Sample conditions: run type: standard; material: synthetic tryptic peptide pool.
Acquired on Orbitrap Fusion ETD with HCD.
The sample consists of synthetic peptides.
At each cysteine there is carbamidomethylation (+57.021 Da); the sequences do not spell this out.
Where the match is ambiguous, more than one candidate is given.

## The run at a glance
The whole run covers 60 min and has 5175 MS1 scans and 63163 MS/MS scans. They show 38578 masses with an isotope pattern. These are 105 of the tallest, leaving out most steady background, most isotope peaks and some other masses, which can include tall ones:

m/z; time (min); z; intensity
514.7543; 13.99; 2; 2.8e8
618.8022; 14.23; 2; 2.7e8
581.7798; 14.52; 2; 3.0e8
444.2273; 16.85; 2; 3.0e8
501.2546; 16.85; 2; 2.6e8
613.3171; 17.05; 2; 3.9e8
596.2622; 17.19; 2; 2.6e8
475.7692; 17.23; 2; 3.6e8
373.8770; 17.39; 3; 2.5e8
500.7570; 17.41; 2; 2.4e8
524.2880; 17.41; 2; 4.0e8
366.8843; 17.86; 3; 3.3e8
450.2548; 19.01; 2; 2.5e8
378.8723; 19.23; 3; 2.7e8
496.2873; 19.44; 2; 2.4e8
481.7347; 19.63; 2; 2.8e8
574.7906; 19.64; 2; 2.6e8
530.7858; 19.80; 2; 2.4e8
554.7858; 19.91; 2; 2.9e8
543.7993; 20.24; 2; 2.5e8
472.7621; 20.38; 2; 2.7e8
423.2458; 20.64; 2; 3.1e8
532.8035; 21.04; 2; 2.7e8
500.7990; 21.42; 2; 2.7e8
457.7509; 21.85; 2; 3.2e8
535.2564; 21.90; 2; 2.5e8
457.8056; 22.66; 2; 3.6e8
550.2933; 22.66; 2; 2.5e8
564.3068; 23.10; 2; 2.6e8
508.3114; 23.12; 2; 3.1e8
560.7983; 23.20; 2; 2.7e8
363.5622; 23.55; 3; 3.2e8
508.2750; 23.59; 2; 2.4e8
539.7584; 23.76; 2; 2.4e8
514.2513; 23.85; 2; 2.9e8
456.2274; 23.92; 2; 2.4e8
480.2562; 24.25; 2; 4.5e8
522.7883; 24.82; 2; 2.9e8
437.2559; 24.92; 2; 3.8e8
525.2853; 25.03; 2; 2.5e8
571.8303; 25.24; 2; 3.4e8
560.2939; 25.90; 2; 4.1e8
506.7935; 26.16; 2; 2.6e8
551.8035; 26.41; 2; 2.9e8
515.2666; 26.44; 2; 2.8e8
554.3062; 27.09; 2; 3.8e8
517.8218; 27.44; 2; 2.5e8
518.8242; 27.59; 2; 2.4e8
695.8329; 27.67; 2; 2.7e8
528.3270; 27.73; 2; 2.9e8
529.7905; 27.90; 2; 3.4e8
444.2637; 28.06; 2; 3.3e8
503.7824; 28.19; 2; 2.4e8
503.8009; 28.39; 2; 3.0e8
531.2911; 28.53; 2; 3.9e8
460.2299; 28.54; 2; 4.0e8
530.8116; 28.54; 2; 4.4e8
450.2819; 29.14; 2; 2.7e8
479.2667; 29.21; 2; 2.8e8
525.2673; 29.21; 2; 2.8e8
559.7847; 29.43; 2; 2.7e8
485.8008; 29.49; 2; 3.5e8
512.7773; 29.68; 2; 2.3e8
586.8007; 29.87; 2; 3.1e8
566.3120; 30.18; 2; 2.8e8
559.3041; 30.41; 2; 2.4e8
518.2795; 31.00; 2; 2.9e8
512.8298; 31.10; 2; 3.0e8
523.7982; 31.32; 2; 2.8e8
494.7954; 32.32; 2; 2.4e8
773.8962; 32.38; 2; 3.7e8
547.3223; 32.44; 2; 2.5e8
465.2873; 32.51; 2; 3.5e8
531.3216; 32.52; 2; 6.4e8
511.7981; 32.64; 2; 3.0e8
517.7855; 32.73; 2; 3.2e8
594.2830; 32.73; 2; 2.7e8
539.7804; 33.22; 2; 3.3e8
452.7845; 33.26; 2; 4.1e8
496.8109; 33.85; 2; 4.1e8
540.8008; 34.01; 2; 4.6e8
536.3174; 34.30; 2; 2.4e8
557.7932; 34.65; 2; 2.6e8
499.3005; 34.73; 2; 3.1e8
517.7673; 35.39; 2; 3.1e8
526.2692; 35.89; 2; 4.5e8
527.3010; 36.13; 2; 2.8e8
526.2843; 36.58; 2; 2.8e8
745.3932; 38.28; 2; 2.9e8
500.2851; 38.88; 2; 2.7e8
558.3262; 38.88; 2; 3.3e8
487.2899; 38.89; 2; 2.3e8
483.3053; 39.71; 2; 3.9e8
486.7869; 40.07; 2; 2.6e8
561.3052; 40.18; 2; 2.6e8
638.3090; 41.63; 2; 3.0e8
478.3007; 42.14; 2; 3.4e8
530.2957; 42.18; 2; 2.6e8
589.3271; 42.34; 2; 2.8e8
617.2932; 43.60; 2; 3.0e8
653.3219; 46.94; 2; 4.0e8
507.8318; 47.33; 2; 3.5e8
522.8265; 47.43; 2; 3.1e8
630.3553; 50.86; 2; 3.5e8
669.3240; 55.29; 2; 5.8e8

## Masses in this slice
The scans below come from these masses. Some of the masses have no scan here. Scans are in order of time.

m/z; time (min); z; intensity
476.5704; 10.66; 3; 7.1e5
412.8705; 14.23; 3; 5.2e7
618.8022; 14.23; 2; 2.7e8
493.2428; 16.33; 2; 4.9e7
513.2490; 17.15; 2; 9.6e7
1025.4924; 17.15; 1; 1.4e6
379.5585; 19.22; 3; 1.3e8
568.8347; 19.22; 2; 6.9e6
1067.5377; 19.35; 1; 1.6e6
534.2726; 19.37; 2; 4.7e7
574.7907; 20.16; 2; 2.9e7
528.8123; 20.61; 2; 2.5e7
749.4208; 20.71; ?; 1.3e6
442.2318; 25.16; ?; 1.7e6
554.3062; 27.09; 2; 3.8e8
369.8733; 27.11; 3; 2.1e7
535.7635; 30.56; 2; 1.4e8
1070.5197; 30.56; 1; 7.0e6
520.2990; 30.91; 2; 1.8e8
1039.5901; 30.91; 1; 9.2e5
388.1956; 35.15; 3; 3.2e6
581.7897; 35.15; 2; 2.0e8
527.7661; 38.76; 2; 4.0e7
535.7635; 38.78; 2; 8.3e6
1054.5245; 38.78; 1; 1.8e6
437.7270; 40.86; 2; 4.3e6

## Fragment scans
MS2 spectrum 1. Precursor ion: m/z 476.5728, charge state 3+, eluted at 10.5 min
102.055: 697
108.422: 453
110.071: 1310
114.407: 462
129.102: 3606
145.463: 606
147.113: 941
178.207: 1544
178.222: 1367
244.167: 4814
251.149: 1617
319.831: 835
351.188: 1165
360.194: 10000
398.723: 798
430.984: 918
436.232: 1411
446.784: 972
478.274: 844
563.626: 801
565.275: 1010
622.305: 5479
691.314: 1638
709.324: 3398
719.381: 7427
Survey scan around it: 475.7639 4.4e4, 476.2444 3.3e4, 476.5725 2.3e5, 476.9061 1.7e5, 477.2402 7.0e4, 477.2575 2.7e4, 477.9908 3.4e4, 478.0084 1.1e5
Rank 1: HLQGEGSPGSPHPK
Match probability: 99%
Peak annotations: 102.055 imm(E), 110.071 imm(H), 129.102 y1-H2O, 147.113 y1, 244.167 y2, 251.149 b2, 351.188 y7-H2O 2+, 360.194 y7 2+, 436.232 b4, 478.274 y4, 565.275 b5, 622.305 b6, 691.314 b7-H2O, 709.324 b7, 719.381 y7

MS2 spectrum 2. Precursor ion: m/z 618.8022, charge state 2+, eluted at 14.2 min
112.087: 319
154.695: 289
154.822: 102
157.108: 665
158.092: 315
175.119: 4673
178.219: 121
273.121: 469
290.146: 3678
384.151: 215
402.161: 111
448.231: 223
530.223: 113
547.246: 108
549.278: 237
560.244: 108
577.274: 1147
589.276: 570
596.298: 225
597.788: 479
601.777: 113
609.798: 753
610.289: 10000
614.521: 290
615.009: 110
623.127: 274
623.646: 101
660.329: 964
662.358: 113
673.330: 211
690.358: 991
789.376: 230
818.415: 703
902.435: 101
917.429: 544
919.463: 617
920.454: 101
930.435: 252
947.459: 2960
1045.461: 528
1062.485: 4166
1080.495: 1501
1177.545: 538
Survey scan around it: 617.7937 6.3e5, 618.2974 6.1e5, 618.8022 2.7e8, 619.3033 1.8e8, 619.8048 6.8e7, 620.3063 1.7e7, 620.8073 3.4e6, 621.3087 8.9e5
Rank 1: RYQEIQEDR
Match probability: 99%
Peak annotations: 112.087 imm(R-NH3), 157.108 y1-H2O, 158.092 y1-NH3, 175.119 y1, 273.121 y2-NH3, 290.146 y2, 402.161 y3-NH3, 448.231 b3, 530.223 y4-NH3, 547.246 y4, 549.278 a4, 560.244 b4-NH3, 577.274 b4, 609.798 p-H2O 2+, 610.289 p-NH3 2+, 660.329 y5, 662.358 a5, 673.330 b5-NH3, 690.358 b5, 789.376 y6, 818.415 b6, 917.429 y7, 919.463 a7, 920.454 a7 13C, 930.435 b7-NH3, 947.459 b7, 1045.461 b8-NH3, 1062.485 b8, 1080.495 y8

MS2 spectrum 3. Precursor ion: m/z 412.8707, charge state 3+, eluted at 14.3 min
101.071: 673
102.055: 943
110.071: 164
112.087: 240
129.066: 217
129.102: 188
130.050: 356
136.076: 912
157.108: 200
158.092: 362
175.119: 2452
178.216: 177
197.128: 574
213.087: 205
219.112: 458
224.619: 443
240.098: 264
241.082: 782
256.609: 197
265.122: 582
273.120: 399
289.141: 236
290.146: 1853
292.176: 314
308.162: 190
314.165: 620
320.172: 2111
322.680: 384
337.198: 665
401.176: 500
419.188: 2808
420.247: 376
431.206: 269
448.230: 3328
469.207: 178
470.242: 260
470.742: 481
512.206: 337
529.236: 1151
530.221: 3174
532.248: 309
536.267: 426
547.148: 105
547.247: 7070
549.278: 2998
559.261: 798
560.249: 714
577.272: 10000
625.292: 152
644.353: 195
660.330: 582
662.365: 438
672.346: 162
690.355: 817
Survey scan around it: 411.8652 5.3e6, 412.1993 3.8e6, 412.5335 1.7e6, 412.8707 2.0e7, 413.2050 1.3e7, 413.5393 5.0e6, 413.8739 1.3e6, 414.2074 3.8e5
Same neutral mass as scan 2, at another charge and at about the same time. The peaks in common include that scan's b3, b4, b5, y1, y2, y4 and y5.
Rank 1: RYQEIQEDR
Match probability: 99%
Peak annotations: 101.071 imm(Q), 102.055 imm(E), 112.087 imm(R-NH3), 136.076 imm(Y), 157.108 y1-H2O, 158.092 y1-NH3, 175.119 y1, 224.619 b3 2+, 265.122 y4-H2O 2+, 273.120 y2-NH3, 289.141 b4 2+, 290.146 y2, 292.176 a2, 320.172 b2, 401.176 y3-H2O, 419.188 y3, 431.206 b3-NH3, 448.230 b3, 529.236 y4-H2O, 530.221 y4-NH3, 547.247 y4, 549.278 a4, 559.261 b4-H2O, 560.249 b4-NH3, 577.272 b4, 660.330 y5, 662.365 a5, 672.346 b5-H2O, 690.355 b5

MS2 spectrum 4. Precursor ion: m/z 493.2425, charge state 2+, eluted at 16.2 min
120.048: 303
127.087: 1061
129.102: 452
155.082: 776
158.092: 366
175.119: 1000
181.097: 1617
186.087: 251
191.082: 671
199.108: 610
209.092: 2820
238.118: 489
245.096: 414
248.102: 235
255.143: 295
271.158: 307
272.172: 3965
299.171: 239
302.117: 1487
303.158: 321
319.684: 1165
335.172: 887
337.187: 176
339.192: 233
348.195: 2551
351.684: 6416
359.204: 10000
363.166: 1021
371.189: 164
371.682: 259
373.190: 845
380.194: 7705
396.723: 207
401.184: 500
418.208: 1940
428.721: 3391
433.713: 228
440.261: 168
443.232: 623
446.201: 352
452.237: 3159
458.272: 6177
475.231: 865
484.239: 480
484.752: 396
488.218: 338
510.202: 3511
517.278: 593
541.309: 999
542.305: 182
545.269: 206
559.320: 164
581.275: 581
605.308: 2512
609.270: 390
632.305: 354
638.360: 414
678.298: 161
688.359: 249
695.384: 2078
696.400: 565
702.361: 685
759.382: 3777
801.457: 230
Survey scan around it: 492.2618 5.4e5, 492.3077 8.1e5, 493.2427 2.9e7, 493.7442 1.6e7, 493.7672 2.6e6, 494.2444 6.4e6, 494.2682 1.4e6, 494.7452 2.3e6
Rank 1: EPGPM[+15.9949]VSPR
Match probability: 99%
Peak annotations: 127.087 internal PG-CO, 155.082 internal PG, 158.092 y1-NH3, 175.119 y1, 199.108 a2, 209.092 b2-H2O, 245.096 internal PM[+15.9949], 255.143 y2-NH3, 271.158 y5-CH4SO 2+, 272.172 y2, 302.117 internal GPM[+15.9949], 303.158 y5 2+, 319.684 y6-CH4SO 2+, 348.195 y7-CH4SO 2+, 351.684 y6 2+, 359.204 y3, 363.166 b4-H2O, 371.189 y7-H2O 2+, 371.682 y7-NH3 2+, 380.194 y7 2+, 396.723 y8-CH4SO 2+, 401.184 internal GPM[+15.9949]V, 428.721 y8 2+, 440.261 y4-H2O, 458.272 y4, 484.239 p-H2O 2+, 510.202 b5-H2O, 541.309 y5-CH4SO, 542.305 y5-CH4SO 13C, 605.308 y5, 609.270 b6-H2O, 638.360 y6-CH4SO, 695.384 y7-CH4SO, 702.361 y6, 759.382 y7

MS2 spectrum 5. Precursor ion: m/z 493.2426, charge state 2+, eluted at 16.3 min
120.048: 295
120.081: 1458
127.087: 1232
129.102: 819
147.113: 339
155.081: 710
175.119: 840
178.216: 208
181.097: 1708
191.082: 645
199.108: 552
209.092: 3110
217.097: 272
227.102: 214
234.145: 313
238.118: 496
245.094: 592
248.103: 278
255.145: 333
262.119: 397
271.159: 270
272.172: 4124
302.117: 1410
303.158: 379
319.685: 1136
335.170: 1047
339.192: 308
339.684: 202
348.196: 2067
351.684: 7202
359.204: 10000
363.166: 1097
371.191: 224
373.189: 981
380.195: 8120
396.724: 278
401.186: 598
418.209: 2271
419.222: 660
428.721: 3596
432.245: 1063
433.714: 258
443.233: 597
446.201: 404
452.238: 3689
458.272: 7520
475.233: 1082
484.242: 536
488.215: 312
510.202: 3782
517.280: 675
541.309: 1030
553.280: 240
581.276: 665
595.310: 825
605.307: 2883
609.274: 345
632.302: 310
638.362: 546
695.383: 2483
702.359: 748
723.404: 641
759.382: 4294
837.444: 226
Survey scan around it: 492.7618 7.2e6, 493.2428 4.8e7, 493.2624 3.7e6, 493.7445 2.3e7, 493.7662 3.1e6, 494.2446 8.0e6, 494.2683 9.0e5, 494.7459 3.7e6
Same precursor as scan 4 and at about the same time. Recurring here: that scan's y4, y5, y5 2+, y6, y6 2+, y7, y7 2+ and y8 2+.
Rank 1: EPGPM[+15.9949]VSPR
Match probability: 99%
Peak annotations: 127.087 internal PG-CO, 155.081 internal PG, 175.119 y1, 199.108 a2, 209.092 b2-H2O, 217.097 internal PM[+15.9949]-CO, 227.102 b2, 245.094 internal PM[+15.9949], 255.145 y2-NH3, 271.159 y5-CH4SO 2+, 272.172 y2, 302.117 internal GPM[+15.9949], 303.158 y5 2+, 319.685 y6-CH4SO 2+, 348.196 y7-CH4SO 2+, 351.684 y6 2+, 359.204 y3, 363.166 b4-H2O, 371.191 y7-H2O 2+, 380.195 y7 2+, 396.724 y8-CH4SO 2+, 401.186 internal GPM[+15.9949]V, 428.721 y8 2+, 458.272 y4, 510.202 b5-H2O, 541.309 y5-CH4SO, 605.307 y5, 609.274 b6-H2O, 638.362 y6-CH4SO, 695.383 y7-CH4SO, 702.359 y6, 759.382 y7

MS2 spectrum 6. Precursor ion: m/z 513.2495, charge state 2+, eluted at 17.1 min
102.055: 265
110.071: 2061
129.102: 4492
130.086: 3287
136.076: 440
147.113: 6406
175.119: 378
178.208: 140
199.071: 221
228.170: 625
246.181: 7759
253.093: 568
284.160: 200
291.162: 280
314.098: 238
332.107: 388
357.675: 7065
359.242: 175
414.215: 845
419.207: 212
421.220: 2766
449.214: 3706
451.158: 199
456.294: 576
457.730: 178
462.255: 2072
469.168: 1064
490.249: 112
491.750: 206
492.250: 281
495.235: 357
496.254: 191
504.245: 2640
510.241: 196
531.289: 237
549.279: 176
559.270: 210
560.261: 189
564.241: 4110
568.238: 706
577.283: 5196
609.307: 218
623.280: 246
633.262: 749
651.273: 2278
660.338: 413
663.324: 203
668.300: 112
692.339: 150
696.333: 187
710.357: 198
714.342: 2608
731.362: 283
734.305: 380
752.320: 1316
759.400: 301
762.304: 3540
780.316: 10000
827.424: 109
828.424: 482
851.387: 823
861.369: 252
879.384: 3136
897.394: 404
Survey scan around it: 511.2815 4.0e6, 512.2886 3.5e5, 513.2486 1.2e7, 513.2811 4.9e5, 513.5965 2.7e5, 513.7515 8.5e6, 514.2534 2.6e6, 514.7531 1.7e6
Rank 1: [-17.0265]-QSIHDSEVK
Match probability: 99%
Peak annotations: 102.055 imm(E), 110.071 imm(H), 129.102 y1-H2O, 130.086 y1-NH3, 147.113 y1, 199.071 b2, 228.170 y2-H2O, 246.181 y2, 253.093 internal HD, 284.160 a3, 314.098 internal DSE-H2O, 332.107 internal DSE, 357.675 y6 2+, 414.215 y7 2+, 421.220 a4, 449.214 b4, 457.730 y8 2+, 462.255 y4, 469.168 internal HDSE, 504.245 p-H2O 2+, 559.270 y5-H2O, 560.261 y5-NH3, 564.241 b5, 577.283 y5, 623.280 a6, 633.262 b6-H2O, 651.273 b6, 696.333 y6-H2O, 714.342 y6, 752.320 a7, 762.304 b7-H2O, 780.316 b7, 827.424 y7, 851.387 a8, 861.369 b8-H2O, 879.384 b8

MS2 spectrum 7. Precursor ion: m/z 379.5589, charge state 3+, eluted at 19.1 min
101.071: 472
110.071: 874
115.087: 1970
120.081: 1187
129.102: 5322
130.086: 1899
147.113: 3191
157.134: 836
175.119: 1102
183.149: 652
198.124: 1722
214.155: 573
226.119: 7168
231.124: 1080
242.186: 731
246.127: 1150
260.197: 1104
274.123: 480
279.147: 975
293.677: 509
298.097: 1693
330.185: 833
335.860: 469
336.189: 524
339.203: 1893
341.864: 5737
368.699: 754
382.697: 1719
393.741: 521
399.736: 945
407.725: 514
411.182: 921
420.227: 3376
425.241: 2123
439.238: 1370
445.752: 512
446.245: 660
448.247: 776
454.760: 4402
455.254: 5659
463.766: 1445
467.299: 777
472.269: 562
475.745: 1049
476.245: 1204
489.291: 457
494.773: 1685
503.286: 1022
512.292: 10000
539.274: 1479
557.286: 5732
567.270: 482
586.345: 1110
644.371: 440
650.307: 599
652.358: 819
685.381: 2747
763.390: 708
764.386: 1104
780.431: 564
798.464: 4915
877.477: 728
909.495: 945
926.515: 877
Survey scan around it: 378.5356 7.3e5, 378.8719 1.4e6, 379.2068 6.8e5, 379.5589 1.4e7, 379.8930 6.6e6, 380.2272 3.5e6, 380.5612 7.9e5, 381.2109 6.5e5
Rank 1: LPQLKHCIK
Match probability: 99%
Peak annotations: 101.071 imm(Q), 110.071 imm(H), 129.102 y1-H2O, 130.086 y1-NH3, 147.113 y1, 183.149 a2, 198.124 internal PQ-CO, 226.119 internal PQ, 242.186 y2-H2O, 246.127 internal CI-CO, 260.197 y2, 274.123 internal CI, 279.147 y4 2+, 298.097 internal HC, 339.203 b3, 341.864 y8 3+, 399.736 y6 2+, 411.182 internal HCI, 420.227 y3, 439.238 b7 2+, 455.254 y7-NH3 2+, 463.766 y7 2+, 467.299 internal PQLK, 512.292 y8 2+, 539.274 y4-H2O, 557.286 y4, 685.381 y5, 764.386 internal PQLKHC, 798.464 y6, 877.477 b7, 909.495 y7-NH3, 926.515 y7

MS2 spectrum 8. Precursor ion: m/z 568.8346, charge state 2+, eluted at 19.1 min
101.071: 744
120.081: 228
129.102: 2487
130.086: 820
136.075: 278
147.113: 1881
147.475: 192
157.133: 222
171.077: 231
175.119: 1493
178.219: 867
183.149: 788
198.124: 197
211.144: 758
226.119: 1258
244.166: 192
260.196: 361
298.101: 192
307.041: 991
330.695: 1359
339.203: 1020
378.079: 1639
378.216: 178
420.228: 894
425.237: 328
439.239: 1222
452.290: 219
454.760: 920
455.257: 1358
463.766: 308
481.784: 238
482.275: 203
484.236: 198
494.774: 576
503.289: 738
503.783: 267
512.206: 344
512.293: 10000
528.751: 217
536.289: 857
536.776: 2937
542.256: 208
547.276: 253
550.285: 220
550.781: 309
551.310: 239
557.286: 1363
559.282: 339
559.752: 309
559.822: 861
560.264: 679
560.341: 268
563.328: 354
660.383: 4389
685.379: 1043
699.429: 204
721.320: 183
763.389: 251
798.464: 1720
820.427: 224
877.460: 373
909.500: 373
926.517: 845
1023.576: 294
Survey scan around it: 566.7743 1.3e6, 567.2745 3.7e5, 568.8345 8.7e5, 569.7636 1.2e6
The same neutral mass as scan 7, at another charge and at about the same time. Recurring here: that scan's y2, y3, y4, y5, y6, y7, y7 2+ and y8 2+.
Rank 1: LPQLKHCIK
Match probability: 99%
Peak annotations: 101.071 imm(Q), 129.102 y1-H2O, 130.086 y1-NH3, 147.113 y1, 183.149 a2, 198.124 internal PQ-CO, 211.144 b2, 226.119 internal PQ, 260.196 y2, 298.101 internal HC, 339.203 b3, 420.228 y3, 439.239 b7 2+, 452.290 b4, 455.257 y7-NH3 2+, 463.766 y7 2+, 503.783 y8-NH3 2+, 512.293 y8 2+, 557.286 y4, 559.822 p-H2O 2+, 685.379 y5, 699.429 b6-H2O, 798.464 y6, 909.500 y7-NH3, 926.517 y7, 1023.576 y8

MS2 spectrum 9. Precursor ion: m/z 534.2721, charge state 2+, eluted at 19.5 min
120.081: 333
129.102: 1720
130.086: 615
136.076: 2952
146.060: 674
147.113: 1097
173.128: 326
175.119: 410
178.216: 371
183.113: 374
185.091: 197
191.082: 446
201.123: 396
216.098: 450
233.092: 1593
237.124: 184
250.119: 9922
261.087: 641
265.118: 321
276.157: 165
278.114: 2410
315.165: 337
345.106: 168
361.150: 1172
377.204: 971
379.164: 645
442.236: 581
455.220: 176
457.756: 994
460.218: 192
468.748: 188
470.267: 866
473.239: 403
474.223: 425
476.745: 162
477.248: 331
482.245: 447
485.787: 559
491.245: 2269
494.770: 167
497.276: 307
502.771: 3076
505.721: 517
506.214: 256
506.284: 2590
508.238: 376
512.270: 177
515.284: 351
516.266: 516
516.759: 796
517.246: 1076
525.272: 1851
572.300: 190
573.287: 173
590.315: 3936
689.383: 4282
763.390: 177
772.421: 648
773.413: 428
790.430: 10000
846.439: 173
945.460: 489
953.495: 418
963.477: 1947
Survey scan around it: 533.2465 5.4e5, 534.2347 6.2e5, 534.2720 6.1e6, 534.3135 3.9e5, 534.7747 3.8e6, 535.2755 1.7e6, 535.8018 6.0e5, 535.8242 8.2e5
Rank 1: NYTVVNTEK
Match probability: 99%
Peak annotations: 129.102 y1-H2O, 130.086 y1-NH3, 136.076 imm(Y), 147.113 y1, 173.128 internal TV-CO, 183.113 internal TV-H2O, 201.123 internal TV, 216.098 internal NT, 237.124 y4-H2O 2+, 250.119 a2, 261.087 b2-NH3, 265.118 internal YT, 276.157 y2, 278.114 b2, 315.165 internal VNT, 361.150 b3-H2O, 377.204 y3, 379.164 b3, 460.218 b4-H2O, 473.239 y4-H2O, 474.223 y4-NH3, 477.248 y8 2+, 491.245 y4, 525.272 p-H2O 2+, 572.300 y5-H2O, 573.287 y5-NH3, 590.315 y5, 689.383 y6, 772.421 y7-H2O, 773.413 y7-H2O 13C, 790.430 y7, 953.495 y8

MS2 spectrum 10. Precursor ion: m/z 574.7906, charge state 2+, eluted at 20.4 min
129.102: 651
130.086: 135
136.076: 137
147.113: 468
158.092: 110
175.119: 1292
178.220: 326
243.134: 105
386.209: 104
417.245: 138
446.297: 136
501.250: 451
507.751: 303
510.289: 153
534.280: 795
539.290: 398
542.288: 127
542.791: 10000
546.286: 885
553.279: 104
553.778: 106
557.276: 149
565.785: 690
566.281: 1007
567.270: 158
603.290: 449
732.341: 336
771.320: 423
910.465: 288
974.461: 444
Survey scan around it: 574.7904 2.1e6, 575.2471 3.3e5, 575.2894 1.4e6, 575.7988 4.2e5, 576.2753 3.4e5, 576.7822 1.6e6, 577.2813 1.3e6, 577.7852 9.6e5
Rank 1: unassigned
Seems to contain ions of: RLM[+15.9949]ADELER/2 at m/z 574.79, with 175.119 y1, 417.245 y3, 546.286 y4, 603.290 b5, 732.341 b6, 974.461 b8

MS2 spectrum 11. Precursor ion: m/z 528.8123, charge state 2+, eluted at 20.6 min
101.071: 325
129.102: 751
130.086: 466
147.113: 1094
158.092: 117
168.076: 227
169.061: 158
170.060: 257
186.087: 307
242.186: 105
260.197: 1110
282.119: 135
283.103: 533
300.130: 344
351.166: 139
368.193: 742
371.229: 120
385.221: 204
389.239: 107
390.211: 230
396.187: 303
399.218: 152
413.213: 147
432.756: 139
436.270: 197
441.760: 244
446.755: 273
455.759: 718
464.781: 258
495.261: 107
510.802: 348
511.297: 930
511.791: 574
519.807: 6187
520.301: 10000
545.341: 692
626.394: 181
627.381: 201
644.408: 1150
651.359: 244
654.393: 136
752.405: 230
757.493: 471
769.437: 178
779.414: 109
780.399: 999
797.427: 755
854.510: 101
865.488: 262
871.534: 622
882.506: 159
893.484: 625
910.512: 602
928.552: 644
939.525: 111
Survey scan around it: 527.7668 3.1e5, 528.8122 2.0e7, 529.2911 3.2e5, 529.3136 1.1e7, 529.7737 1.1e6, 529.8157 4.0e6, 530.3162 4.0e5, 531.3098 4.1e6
Rank 1: QGNIVRELK
Match probability: 99%
Peak annotations: 101.071 a1, 129.102 y1-H2O, 130.086 y1-NH3, 147.113 y1, 158.092 a2, 168.076 b2-H2O, 169.061 b2-NH3, 186.087 b2, 242.186 y2-H2O, 260.197 y2, 282.119 b3-H2O, 283.103 b3-NH3, 300.130 b3, 371.229 y3-H2O, 385.221 a4, 389.239 y3, 390.211 b7-H2O 2+, 396.187 b4-NH3, 399.218 b7 2+, 413.213 b4, 436.270 y7 2+, 446.755 b8-H2O 2+, 455.759 b8 2+, 464.781 y8 2+, 495.261 b5-NH3, 519.807 p-H2O 2+, 520.301 p-NH3 2+, 545.341 y4, 626.394 y5-H2O, 627.381 y5-NH3, 644.408 y5, 651.359 b6-NH3, 757.493 y6, 769.437 a7, 779.414 b7-H2O, 780.399 b7-NH3, 797.427 b7, 854.510 y7-NH3, 871.534 y7, 882.506 a8, 893.484 b8-NH3, 910.512 b8, 928.552 y8

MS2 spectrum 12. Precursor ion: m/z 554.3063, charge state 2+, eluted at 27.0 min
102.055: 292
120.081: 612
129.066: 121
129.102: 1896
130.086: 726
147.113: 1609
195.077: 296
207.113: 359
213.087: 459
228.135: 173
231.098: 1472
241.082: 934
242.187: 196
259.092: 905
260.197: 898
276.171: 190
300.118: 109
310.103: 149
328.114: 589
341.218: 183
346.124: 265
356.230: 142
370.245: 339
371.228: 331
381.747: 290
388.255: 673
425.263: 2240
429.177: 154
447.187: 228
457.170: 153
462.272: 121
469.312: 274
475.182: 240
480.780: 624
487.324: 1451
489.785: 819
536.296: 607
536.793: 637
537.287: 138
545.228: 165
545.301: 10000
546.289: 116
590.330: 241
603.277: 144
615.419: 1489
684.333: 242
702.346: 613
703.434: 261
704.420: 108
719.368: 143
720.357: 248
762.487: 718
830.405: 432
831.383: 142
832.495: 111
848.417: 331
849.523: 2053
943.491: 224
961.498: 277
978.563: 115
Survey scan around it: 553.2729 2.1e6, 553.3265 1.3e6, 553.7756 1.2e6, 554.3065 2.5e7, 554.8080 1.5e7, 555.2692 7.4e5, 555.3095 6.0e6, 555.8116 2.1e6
Rank 1: EESFKVQLK
Match probability: 99%
Peak annotations: 102.055 a1, 120.081 imm(F), 129.102 y1-H2O, 130.086 y1-NH3, 147.113 y1, 228.135 internal VQ, 231.098 a2, 241.082 b2-H2O, 242.187 y2-H2O, 259.092 b2, 260.197 y2, 276.171 internal FK, 328.114 b3-H2O, 341.218 internal VQL, 346.124 b3, 356.230 internal KVQ, 370.245 y3-H2O, 371.228 y3-NH3, 381.747 y6 2+, 388.255 y3, 425.263 y7 2+, 462.272 internal SFKV, 469.312 y4-H2O, 475.182 b4-H2O, 480.780 y8-H2O 2+, 487.324 y4, 489.785 y8 2+, 545.301 p-H2O 2+, 603.277 b5-H2O, 615.419 y5, 702.346 b6-H2O, 720.357 b6, 762.487 y6, 830.405 b7-H2O, 831.383 b7-NH3, 832.495 y7-NH3, 848.417 b7, 849.523 y7, 943.491 b8-H2O, 961.498 b8, 978.563 y8

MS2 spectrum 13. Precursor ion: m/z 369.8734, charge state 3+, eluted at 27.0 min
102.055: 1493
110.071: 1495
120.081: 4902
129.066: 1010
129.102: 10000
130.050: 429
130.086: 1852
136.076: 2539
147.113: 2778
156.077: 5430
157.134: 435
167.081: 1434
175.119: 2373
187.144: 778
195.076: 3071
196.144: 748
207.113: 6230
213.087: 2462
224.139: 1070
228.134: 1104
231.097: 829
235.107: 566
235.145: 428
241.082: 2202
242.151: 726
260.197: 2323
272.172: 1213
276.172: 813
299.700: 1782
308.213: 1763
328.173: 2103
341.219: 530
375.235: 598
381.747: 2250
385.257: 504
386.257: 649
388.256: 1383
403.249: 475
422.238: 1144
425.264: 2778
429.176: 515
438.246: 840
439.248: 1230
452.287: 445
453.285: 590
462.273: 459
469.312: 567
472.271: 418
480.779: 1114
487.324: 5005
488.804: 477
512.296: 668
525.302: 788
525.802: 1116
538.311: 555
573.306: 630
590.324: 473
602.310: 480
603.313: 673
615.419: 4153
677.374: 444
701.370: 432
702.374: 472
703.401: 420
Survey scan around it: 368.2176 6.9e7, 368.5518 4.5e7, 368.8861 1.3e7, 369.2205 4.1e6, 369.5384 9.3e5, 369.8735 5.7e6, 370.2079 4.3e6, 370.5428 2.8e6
The same neutral mass as scan 12, at another charge and at about the same time. Shared peaks include scan 12's y1, y2, y3, y4, y5, y6 2+ and y7 2+.
Rank 1: EESFKVQLK
Match probability: 99%
Peak annotations: 102.055 a1, 120.081 imm(F), 129.102 y1-H2O, 130.086 y1-NH3, 147.113 y1, 231.097 a2, 241.082 b2-H2O, 260.197 y2, 299.700 y5-NH3 2+, 308.213 y5 2+, 341.219 internal VQL, 375.235 internal FKV, 381.747 y6 2+, 388.256 y3, 425.264 y7 2+, 462.273 internal SFKV, 469.312 y4-H2O, 480.779 y8-H2O 2+, 487.324 y4, 615.419 y5

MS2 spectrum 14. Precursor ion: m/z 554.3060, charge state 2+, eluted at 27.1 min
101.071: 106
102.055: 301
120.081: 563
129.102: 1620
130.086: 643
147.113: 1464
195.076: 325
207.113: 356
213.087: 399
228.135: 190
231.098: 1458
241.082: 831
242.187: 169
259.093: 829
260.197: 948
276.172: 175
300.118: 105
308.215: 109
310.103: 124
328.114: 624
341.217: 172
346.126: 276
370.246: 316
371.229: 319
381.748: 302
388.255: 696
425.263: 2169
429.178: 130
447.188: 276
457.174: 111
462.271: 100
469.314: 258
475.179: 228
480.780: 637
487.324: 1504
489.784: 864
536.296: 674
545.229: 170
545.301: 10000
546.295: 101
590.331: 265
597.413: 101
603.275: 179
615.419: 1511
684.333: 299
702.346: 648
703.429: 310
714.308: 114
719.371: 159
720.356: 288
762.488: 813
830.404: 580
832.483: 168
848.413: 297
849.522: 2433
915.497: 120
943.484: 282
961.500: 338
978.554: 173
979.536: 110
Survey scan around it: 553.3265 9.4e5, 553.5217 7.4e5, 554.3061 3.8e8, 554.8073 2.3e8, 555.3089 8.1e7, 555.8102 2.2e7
The same precursor as scan 12 and at about the same time. The peaks in common include scan 12's y4, y5, y6, y6 2+, y7, y7 2+, y8 and y8 2+.
Rank 1: EESFKVQLK
Match probability: 99%
Peak annotations: 101.071 imm(Q), 102.055 a1, 120.081 imm(F), 129.102 y1-H2O, 130.086 y1-NH3, 147.113 y1, 228.135 internal VQ, 231.098 a2, 241.082 b2-H2O, 242.187 y2-H2O, 259.093 b2, 260.197 y2, 276.172 internal FK, 308.215 y5 2+, 328.114 b3-H2O, 341.217 internal VQL, 346.126 b3, 370.246 y3-H2O, 371.229 y3-NH3, 381.748 y6 2+, 388.255 y3, 425.263 y7 2+, 462.271 internal SFKV, 469.314 y4-H2O, 475.179 b4-H2O, 480.780 y8-H2O 2+, 487.324 y4, 489.784 y8 2+, 545.301 p-H2O 2+, 603.275 b5-H2O, 615.419 y5, 702.346 b6-H2O, 720.356 b6, 762.488 y6, 830.404 b7-H2O, 848.413 b7, 849.522 y7, 943.484 b8-H2O, 961.500 b8, 978.554 y8

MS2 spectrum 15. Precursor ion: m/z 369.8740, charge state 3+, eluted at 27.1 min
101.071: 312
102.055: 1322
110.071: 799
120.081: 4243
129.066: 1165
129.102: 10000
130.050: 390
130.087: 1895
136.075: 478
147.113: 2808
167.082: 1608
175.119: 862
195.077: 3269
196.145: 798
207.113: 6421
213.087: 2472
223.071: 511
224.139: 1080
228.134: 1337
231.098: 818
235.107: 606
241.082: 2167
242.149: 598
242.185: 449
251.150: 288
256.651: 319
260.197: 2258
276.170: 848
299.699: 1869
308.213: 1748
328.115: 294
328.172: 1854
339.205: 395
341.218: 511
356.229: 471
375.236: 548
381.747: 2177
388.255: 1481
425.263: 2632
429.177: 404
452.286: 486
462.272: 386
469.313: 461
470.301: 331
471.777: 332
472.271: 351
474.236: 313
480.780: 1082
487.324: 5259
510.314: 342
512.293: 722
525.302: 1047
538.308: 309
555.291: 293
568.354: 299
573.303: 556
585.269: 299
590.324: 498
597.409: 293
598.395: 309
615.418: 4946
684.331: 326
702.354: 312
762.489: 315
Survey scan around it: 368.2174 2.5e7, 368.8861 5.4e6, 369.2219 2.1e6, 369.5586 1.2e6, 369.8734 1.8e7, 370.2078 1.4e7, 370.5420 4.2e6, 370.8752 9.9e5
The same precursor as scan 13 and at about the same time. Recurring here: that scan's y1, y2, y3, y4, y5, y5 2+, y6 2+ and y7 2+.
Rank 1: EESFKVQLK
Match probability: 99%
Peak annotations: 101.071 imm(Q), 102.055 a1, 120.081 imm(F), 129.102 y1-H2O, 130.087 y1-NH3, 147.113 y1, 207.113 internal SF-CO, 228.134 internal VQ, 231.098 a2, 235.107 internal SF, 241.082 b2-H2O, 242.149 internal QL, 242.185 y2-H2O, 260.197 y2, 276.170 internal FK, 299.699 y5-NH3 2+, 308.213 y5 2+, 328.115 b3-H2O, 341.218 internal VQL, 356.229 internal KVQ, 375.236 internal FKV, 381.747 y6 2+, 388.255 y3, 425.263 y7 2+, 462.272 internal SFKV, 469.313 y4-H2O, 470.301 y4-NH3, 480.780 y8-H2O 2+, 487.324 y4, 598.395 y5-NH3, 615.418 y5, 762.489 y6

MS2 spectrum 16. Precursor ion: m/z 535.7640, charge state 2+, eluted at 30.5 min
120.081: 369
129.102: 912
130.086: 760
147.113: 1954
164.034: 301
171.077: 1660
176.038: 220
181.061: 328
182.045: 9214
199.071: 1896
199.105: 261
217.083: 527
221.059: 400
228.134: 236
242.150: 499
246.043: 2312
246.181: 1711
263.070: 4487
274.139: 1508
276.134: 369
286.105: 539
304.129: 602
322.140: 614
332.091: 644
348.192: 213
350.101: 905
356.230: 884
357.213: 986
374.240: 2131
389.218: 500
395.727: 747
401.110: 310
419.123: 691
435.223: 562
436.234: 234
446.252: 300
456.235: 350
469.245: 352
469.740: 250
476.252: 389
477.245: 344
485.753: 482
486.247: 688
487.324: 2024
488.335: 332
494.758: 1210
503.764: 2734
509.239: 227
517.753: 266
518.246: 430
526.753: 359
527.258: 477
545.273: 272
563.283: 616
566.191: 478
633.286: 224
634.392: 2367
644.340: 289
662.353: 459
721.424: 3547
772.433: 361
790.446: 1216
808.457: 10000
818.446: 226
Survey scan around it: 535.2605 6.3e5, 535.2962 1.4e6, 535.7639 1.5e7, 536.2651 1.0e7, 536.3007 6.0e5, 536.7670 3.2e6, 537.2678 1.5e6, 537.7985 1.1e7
Rank 1: DM[+15.9949]SSFIQVK
Match probability: 99%
Peak annotations: 120.081 imm(F), 129.102 y1-H2O, 130.086 y1-NH3, 147.113 y1, 199.071 b2-CH4SO, 228.134 internal QV, 242.150 internal IQ, 246.181 y2, 263.070 b2, 286.105 b3-CH4SO, 304.129 internal SSF-H2O, 322.140 internal SSF, 332.091 b3-H2O, 348.192 internal SFI, 350.101 b3, 356.230 y3-H2O, 357.213 y3-NH3, 374.240 y3, 389.218 internal FIQ, 395.727 y7-H2O 2+, 419.123 b4-H2O, 435.223 internal SSFI, 469.245 y8-H2O 2+, 469.740 y8-NH3 2+, 476.252 internal SFIQ, 487.324 y4, 488.335 y4 13C, 503.764 p-CH4SO 2+, 526.753 p-H2O 2+, 566.191 b5-H2O, 633.286 b6-CH4SO, 634.392 y5, 721.424 y6, 790.446 y7-H2O, 808.457 y7

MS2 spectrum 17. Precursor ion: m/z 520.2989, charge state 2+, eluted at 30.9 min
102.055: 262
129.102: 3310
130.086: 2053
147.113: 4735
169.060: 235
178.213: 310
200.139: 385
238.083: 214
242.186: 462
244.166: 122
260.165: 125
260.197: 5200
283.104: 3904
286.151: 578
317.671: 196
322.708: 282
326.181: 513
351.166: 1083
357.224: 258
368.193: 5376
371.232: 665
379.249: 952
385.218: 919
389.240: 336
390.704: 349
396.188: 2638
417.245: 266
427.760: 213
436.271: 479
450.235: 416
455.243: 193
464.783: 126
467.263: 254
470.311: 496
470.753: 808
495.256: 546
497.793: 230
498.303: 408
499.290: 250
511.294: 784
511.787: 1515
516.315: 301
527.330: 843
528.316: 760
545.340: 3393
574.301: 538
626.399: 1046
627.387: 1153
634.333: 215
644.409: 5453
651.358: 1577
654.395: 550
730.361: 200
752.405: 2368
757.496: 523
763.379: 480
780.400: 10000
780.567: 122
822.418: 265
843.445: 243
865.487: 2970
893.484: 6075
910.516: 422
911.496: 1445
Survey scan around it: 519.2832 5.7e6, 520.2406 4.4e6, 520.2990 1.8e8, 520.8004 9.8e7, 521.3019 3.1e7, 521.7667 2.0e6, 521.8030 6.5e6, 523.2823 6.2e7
Relative to scan 11, the neutral mass is about 17.03 Da lighter. Recurring here: that scan's y1, y2, y3, y4, y5, y6, y7 2+ and y8 2+. Moved by the same mass, divided by the ion's charge: that scan's b2 to 169.060, b3 to 283.104, b4 to 396.188, b7 to 780.400, b7 2+ to 390.704.
Rank 1: [-17.0265]-QGNIVRELK
Match probability: 99%
Peak annotations: 102.055 imm(E), 129.102 y1-H2O, 130.086 y1-NH3, 147.113 y1, 169.060 b2, 242.186 y2-H2O, 260.197 y2, 283.104 b3, 286.151 internal RE, 317.671 b6-NH3 2+, 322.708 y5 2+, 326.181 b6 2+, 368.193 a4, 371.232 y3-H2O, 379.249 y6 2+, 385.218 internal VRE, 389.240 y3, 390.704 b7 2+, 396.188 b4, 427.760 y7-NH3 2+, 436.271 y7 2+, 464.783 y8 2+, 467.263 a5, 495.256 b5, 498.303 internal IVRE, 511.294 p-H2O 2+, 511.787 p-NH3 2+, 527.330 y4-H2O, 528.316 y4-NH3, 545.340 y4, 626.399 y5-H2O, 627.387 y5-NH3, 634.333 b6-NH3, 644.409 y5, 651.358 b6, 752.405 a7, 757.496 y6, 763.379 b7-NH3, 780.400 b7, 865.487 a8, 893.484 b8

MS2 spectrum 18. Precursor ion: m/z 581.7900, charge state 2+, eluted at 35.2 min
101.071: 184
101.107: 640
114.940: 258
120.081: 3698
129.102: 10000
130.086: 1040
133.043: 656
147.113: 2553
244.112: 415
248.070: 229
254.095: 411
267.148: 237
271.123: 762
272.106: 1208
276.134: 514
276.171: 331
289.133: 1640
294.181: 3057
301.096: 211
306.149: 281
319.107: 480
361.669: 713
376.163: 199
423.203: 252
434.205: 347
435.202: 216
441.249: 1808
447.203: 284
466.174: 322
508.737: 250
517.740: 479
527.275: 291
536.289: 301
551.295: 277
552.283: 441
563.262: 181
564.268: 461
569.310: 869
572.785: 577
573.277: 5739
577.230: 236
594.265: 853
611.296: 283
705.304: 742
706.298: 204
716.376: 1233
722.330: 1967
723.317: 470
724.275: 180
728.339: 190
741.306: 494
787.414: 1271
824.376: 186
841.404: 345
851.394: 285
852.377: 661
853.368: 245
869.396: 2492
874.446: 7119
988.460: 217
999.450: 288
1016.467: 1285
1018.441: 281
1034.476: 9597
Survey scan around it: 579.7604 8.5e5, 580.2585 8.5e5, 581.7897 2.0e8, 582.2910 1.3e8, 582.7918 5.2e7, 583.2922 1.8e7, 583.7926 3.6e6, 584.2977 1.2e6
Rank 1: KCSAFQFFK
Match probability: 99%
Peak annotations: 101.071 imm(Q), 101.107 a1, 120.081 imm(F), 129.102 y1-H2O, 130.086 y1-NH3, 133.043 imm(C(cam)), 147.113 y1, 248.070 internal CS, 271.123 b2-H2O, 272.106 b2-NH3, 276.134 internal FQ, 276.171 y2-H2O, 289.133 b2, 294.181 y2, 301.096 internal CSA-H2O, 306.149 internal SAF, 319.107 internal CSA, 361.669 b6 2+, 376.163 b3, 423.203 internal FQF, 434.205 internal SAFQ, 435.202 b7 2+, 441.249 y3, 447.203 b4, 466.174 internal CSAF, 508.737 b8 2+, 517.740 y8 2+, 551.295 y4-H2O, 552.283 y4-NH3, 569.310 y4, 572.785 p-H2O 2+, 573.277 p-NH3 2+, 594.265 b5, 705.304 b6-NH3, 706.298 b6-NH3 13C, 716.376 y5, 722.330 b6, 787.414 y6, 841.404 a7, 851.394 b7-H2O, 852.377 b7-NH3, 853.368 b7-NH3 13C, 869.396 b7, 874.446 y7, 988.460 a8, 1016.467 b8, 1034.476 y8

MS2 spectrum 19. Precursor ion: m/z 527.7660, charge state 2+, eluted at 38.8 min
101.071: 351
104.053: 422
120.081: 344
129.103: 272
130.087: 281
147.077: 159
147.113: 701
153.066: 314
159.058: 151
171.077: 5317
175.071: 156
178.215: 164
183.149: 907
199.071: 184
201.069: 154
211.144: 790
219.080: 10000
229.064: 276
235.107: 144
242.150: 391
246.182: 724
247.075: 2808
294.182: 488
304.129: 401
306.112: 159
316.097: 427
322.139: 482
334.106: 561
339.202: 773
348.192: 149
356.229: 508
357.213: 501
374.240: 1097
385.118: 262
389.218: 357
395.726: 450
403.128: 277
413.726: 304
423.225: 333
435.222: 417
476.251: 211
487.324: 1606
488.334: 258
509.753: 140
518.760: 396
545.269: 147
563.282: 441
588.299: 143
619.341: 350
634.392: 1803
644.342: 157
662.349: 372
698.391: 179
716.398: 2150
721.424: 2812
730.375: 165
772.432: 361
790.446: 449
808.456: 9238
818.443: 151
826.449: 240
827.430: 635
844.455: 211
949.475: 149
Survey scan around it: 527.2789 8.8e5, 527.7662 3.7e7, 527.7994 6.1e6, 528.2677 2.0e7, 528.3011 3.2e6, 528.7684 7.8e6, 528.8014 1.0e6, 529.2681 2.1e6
Compared with scan 16, this peptide measures about 16.00 Da lighter. Recurring here: that scan's y1, y2, y3, y4, y5, y6 and y7. Shifted by that mass: that scan's b2 to 247.075, b3 to 334.106.
Rank 1: DMSSFIQVK
Match probability: 99%
Peak annotations: 101.071 imm(Q), 104.053 imm(M), 120.081 imm(F), 129.103 y1-H2O, 130.087 y1-NH3, 147.077 internal SS-CO, 147.113 y1, 175.071 internal SS, 219.080 a2, 229.064 b2-H2O, 235.107 internal SF, 242.150 internal IQ, 246.182 y2, 247.075 b2, 304.129 internal SSF-H2O, 306.112 a3, 316.097 b3-H2O, 322.139 internal SSF, 334.106 b3, 348.192 internal SFI, 356.229 y3-H2O, 357.213 y3-NH3, 374.240 y3, 389.218 internal FIQ, 395.726 y7-H2O 2+, 403.128 b4-H2O, 435.222 internal SSFI, 476.251 internal SFIQ, 487.324 y4, 488.334 y4 13C, 518.760 p-H2O 2+, 634.392 y5, 721.424 y6, 790.446 y7-H2O, 808.456 y7

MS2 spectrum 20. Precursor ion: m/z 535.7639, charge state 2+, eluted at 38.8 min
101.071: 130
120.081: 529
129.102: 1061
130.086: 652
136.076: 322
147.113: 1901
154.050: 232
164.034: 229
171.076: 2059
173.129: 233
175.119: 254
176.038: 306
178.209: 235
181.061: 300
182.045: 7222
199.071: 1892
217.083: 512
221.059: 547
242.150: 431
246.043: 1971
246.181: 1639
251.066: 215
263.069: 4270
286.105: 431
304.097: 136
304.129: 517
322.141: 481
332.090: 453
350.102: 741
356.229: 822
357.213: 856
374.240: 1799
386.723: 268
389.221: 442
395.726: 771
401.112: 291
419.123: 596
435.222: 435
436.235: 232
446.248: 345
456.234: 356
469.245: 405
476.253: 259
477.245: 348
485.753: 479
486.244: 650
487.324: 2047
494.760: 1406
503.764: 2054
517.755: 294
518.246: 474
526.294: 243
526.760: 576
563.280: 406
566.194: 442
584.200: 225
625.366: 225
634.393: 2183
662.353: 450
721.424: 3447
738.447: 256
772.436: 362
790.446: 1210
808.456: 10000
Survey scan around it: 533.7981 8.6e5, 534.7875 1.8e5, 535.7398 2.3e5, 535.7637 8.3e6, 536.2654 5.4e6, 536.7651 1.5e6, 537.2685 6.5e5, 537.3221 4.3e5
The same precursor as scan 16, but 8 min later. Shared peaks include scan 16's b3, y1, y2, y3, y4, y5, y6 and y7.
Rank 1: DM[+15.9949]SSFIQVK
Match probability: 99%
Peak annotations: 101.071 imm(Q), 120.081 imm(F), 129.102 y1-H2O, 130.086 y1-NH3, 147.113 y1, 199.071 b2-CH4SO, 242.150 internal IQ, 246.181 y2, 263.069 b2, 286.105 b3-CH4SO, 304.129 internal SSF-H2O, 322.141 internal SSF, 332.090 b3-H2O, 350.102 b3, 356.229 y3-H2O, 357.213 y3-NH3, 374.240 y3, 389.221 internal FIQ, 395.726 y7-H2O 2+, 419.123 b4-H2O, 435.222 internal SSFI, 469.245 y8-H2O 2+, 476.253 internal SFIQ, 487.324 y4, 503.764 p-CH4SO 2+, 526.760 p-H2O 2+, 566.194 b5-H2O, 584.200 b5, 634.393 y5, 721.424 y6, 790.446 y7-H2O, 808.456 y7

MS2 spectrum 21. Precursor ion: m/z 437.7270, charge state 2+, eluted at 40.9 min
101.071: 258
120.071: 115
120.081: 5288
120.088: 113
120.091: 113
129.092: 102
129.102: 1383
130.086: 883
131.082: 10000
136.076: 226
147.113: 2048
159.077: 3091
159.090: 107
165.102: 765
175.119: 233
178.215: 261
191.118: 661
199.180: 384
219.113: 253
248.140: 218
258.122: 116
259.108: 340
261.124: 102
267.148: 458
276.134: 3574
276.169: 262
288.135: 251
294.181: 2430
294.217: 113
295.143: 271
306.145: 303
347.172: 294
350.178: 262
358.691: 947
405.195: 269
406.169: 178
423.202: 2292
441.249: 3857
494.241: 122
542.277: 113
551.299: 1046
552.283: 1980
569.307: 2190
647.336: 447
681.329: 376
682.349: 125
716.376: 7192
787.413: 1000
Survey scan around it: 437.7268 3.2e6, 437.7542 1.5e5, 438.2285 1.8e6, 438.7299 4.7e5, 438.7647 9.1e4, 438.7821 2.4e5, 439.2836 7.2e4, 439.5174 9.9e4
Against scan 18, the neutral mass is about 288.13 Da lighter. Shared peaks include scan 18's y1, y2, y3, y4, y5 and y6. Moved by the same mass: scan 18's b4 to 159.077 (b2 here), b5 to 306.145 (b3 here).
Rank 1: SAFQFFK
Match probability: 99%
Peak annotations: 101.071 imm(Q), 120.081 imm(F), 129.102 y1-H2O, 130.086 y1-NH3, 131.082 a2, 147.113 y1, 159.077 b2, 191.118 internal AF-CO, 219.113 internal AF, 248.140 internal FQ-CO, 267.148 internal FF-CO, 276.134 internal FQ, 276.169 y2-H2O, 288.135 b3-H2O, 294.181 y2, 295.143 internal FF, 306.145 b3, 347.172 internal AFQ, 350.178 y5-NH3 2+, 358.691 y5 2+, 423.202 internal FQF, 441.249 y3, 494.241 internal AFQF, 551.299 y4-H2O, 552.283 y4-NH3, 569.307 y4, 716.376 y5, 787.413 y6

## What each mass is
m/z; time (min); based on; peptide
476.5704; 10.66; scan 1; HLQGEGSPGSPHPK
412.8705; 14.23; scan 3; RYQEIQEDR
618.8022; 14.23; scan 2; RYQEIQEDR
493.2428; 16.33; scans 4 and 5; EPGPM[+15.9949]VSPR
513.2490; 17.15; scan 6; [-17.0265]-QSIHDSEVK
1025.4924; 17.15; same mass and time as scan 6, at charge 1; [-17.0265]-QSIHDSEVK
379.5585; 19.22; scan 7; LPQLKHCIK
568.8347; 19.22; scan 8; LPQLKHCIK
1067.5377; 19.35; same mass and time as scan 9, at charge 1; NYTVVNTEK
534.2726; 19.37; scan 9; NYTVVNTEK
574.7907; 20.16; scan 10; no label
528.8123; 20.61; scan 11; QGNIVRELK
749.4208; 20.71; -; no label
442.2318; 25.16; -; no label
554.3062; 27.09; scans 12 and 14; EESFKVQLK
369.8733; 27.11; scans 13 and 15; EESFKVQLK
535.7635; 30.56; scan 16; DM[+15.9949]SSFIQVK
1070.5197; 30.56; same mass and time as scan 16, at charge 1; DM[+15.9949]SSFIQVK
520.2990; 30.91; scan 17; [-17.0265]-QGNIVRELK
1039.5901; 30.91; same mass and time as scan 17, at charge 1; [-17.0265]-QGNIVRELK
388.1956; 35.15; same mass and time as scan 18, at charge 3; KCSAFQFFK
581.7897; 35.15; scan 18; KCSAFQFFK
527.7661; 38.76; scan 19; DMSSFIQVK
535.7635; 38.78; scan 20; DM[+15.9949]SSFIQVK
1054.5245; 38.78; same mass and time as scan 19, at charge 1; DMSSFIQVK
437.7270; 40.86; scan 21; SAFQFFK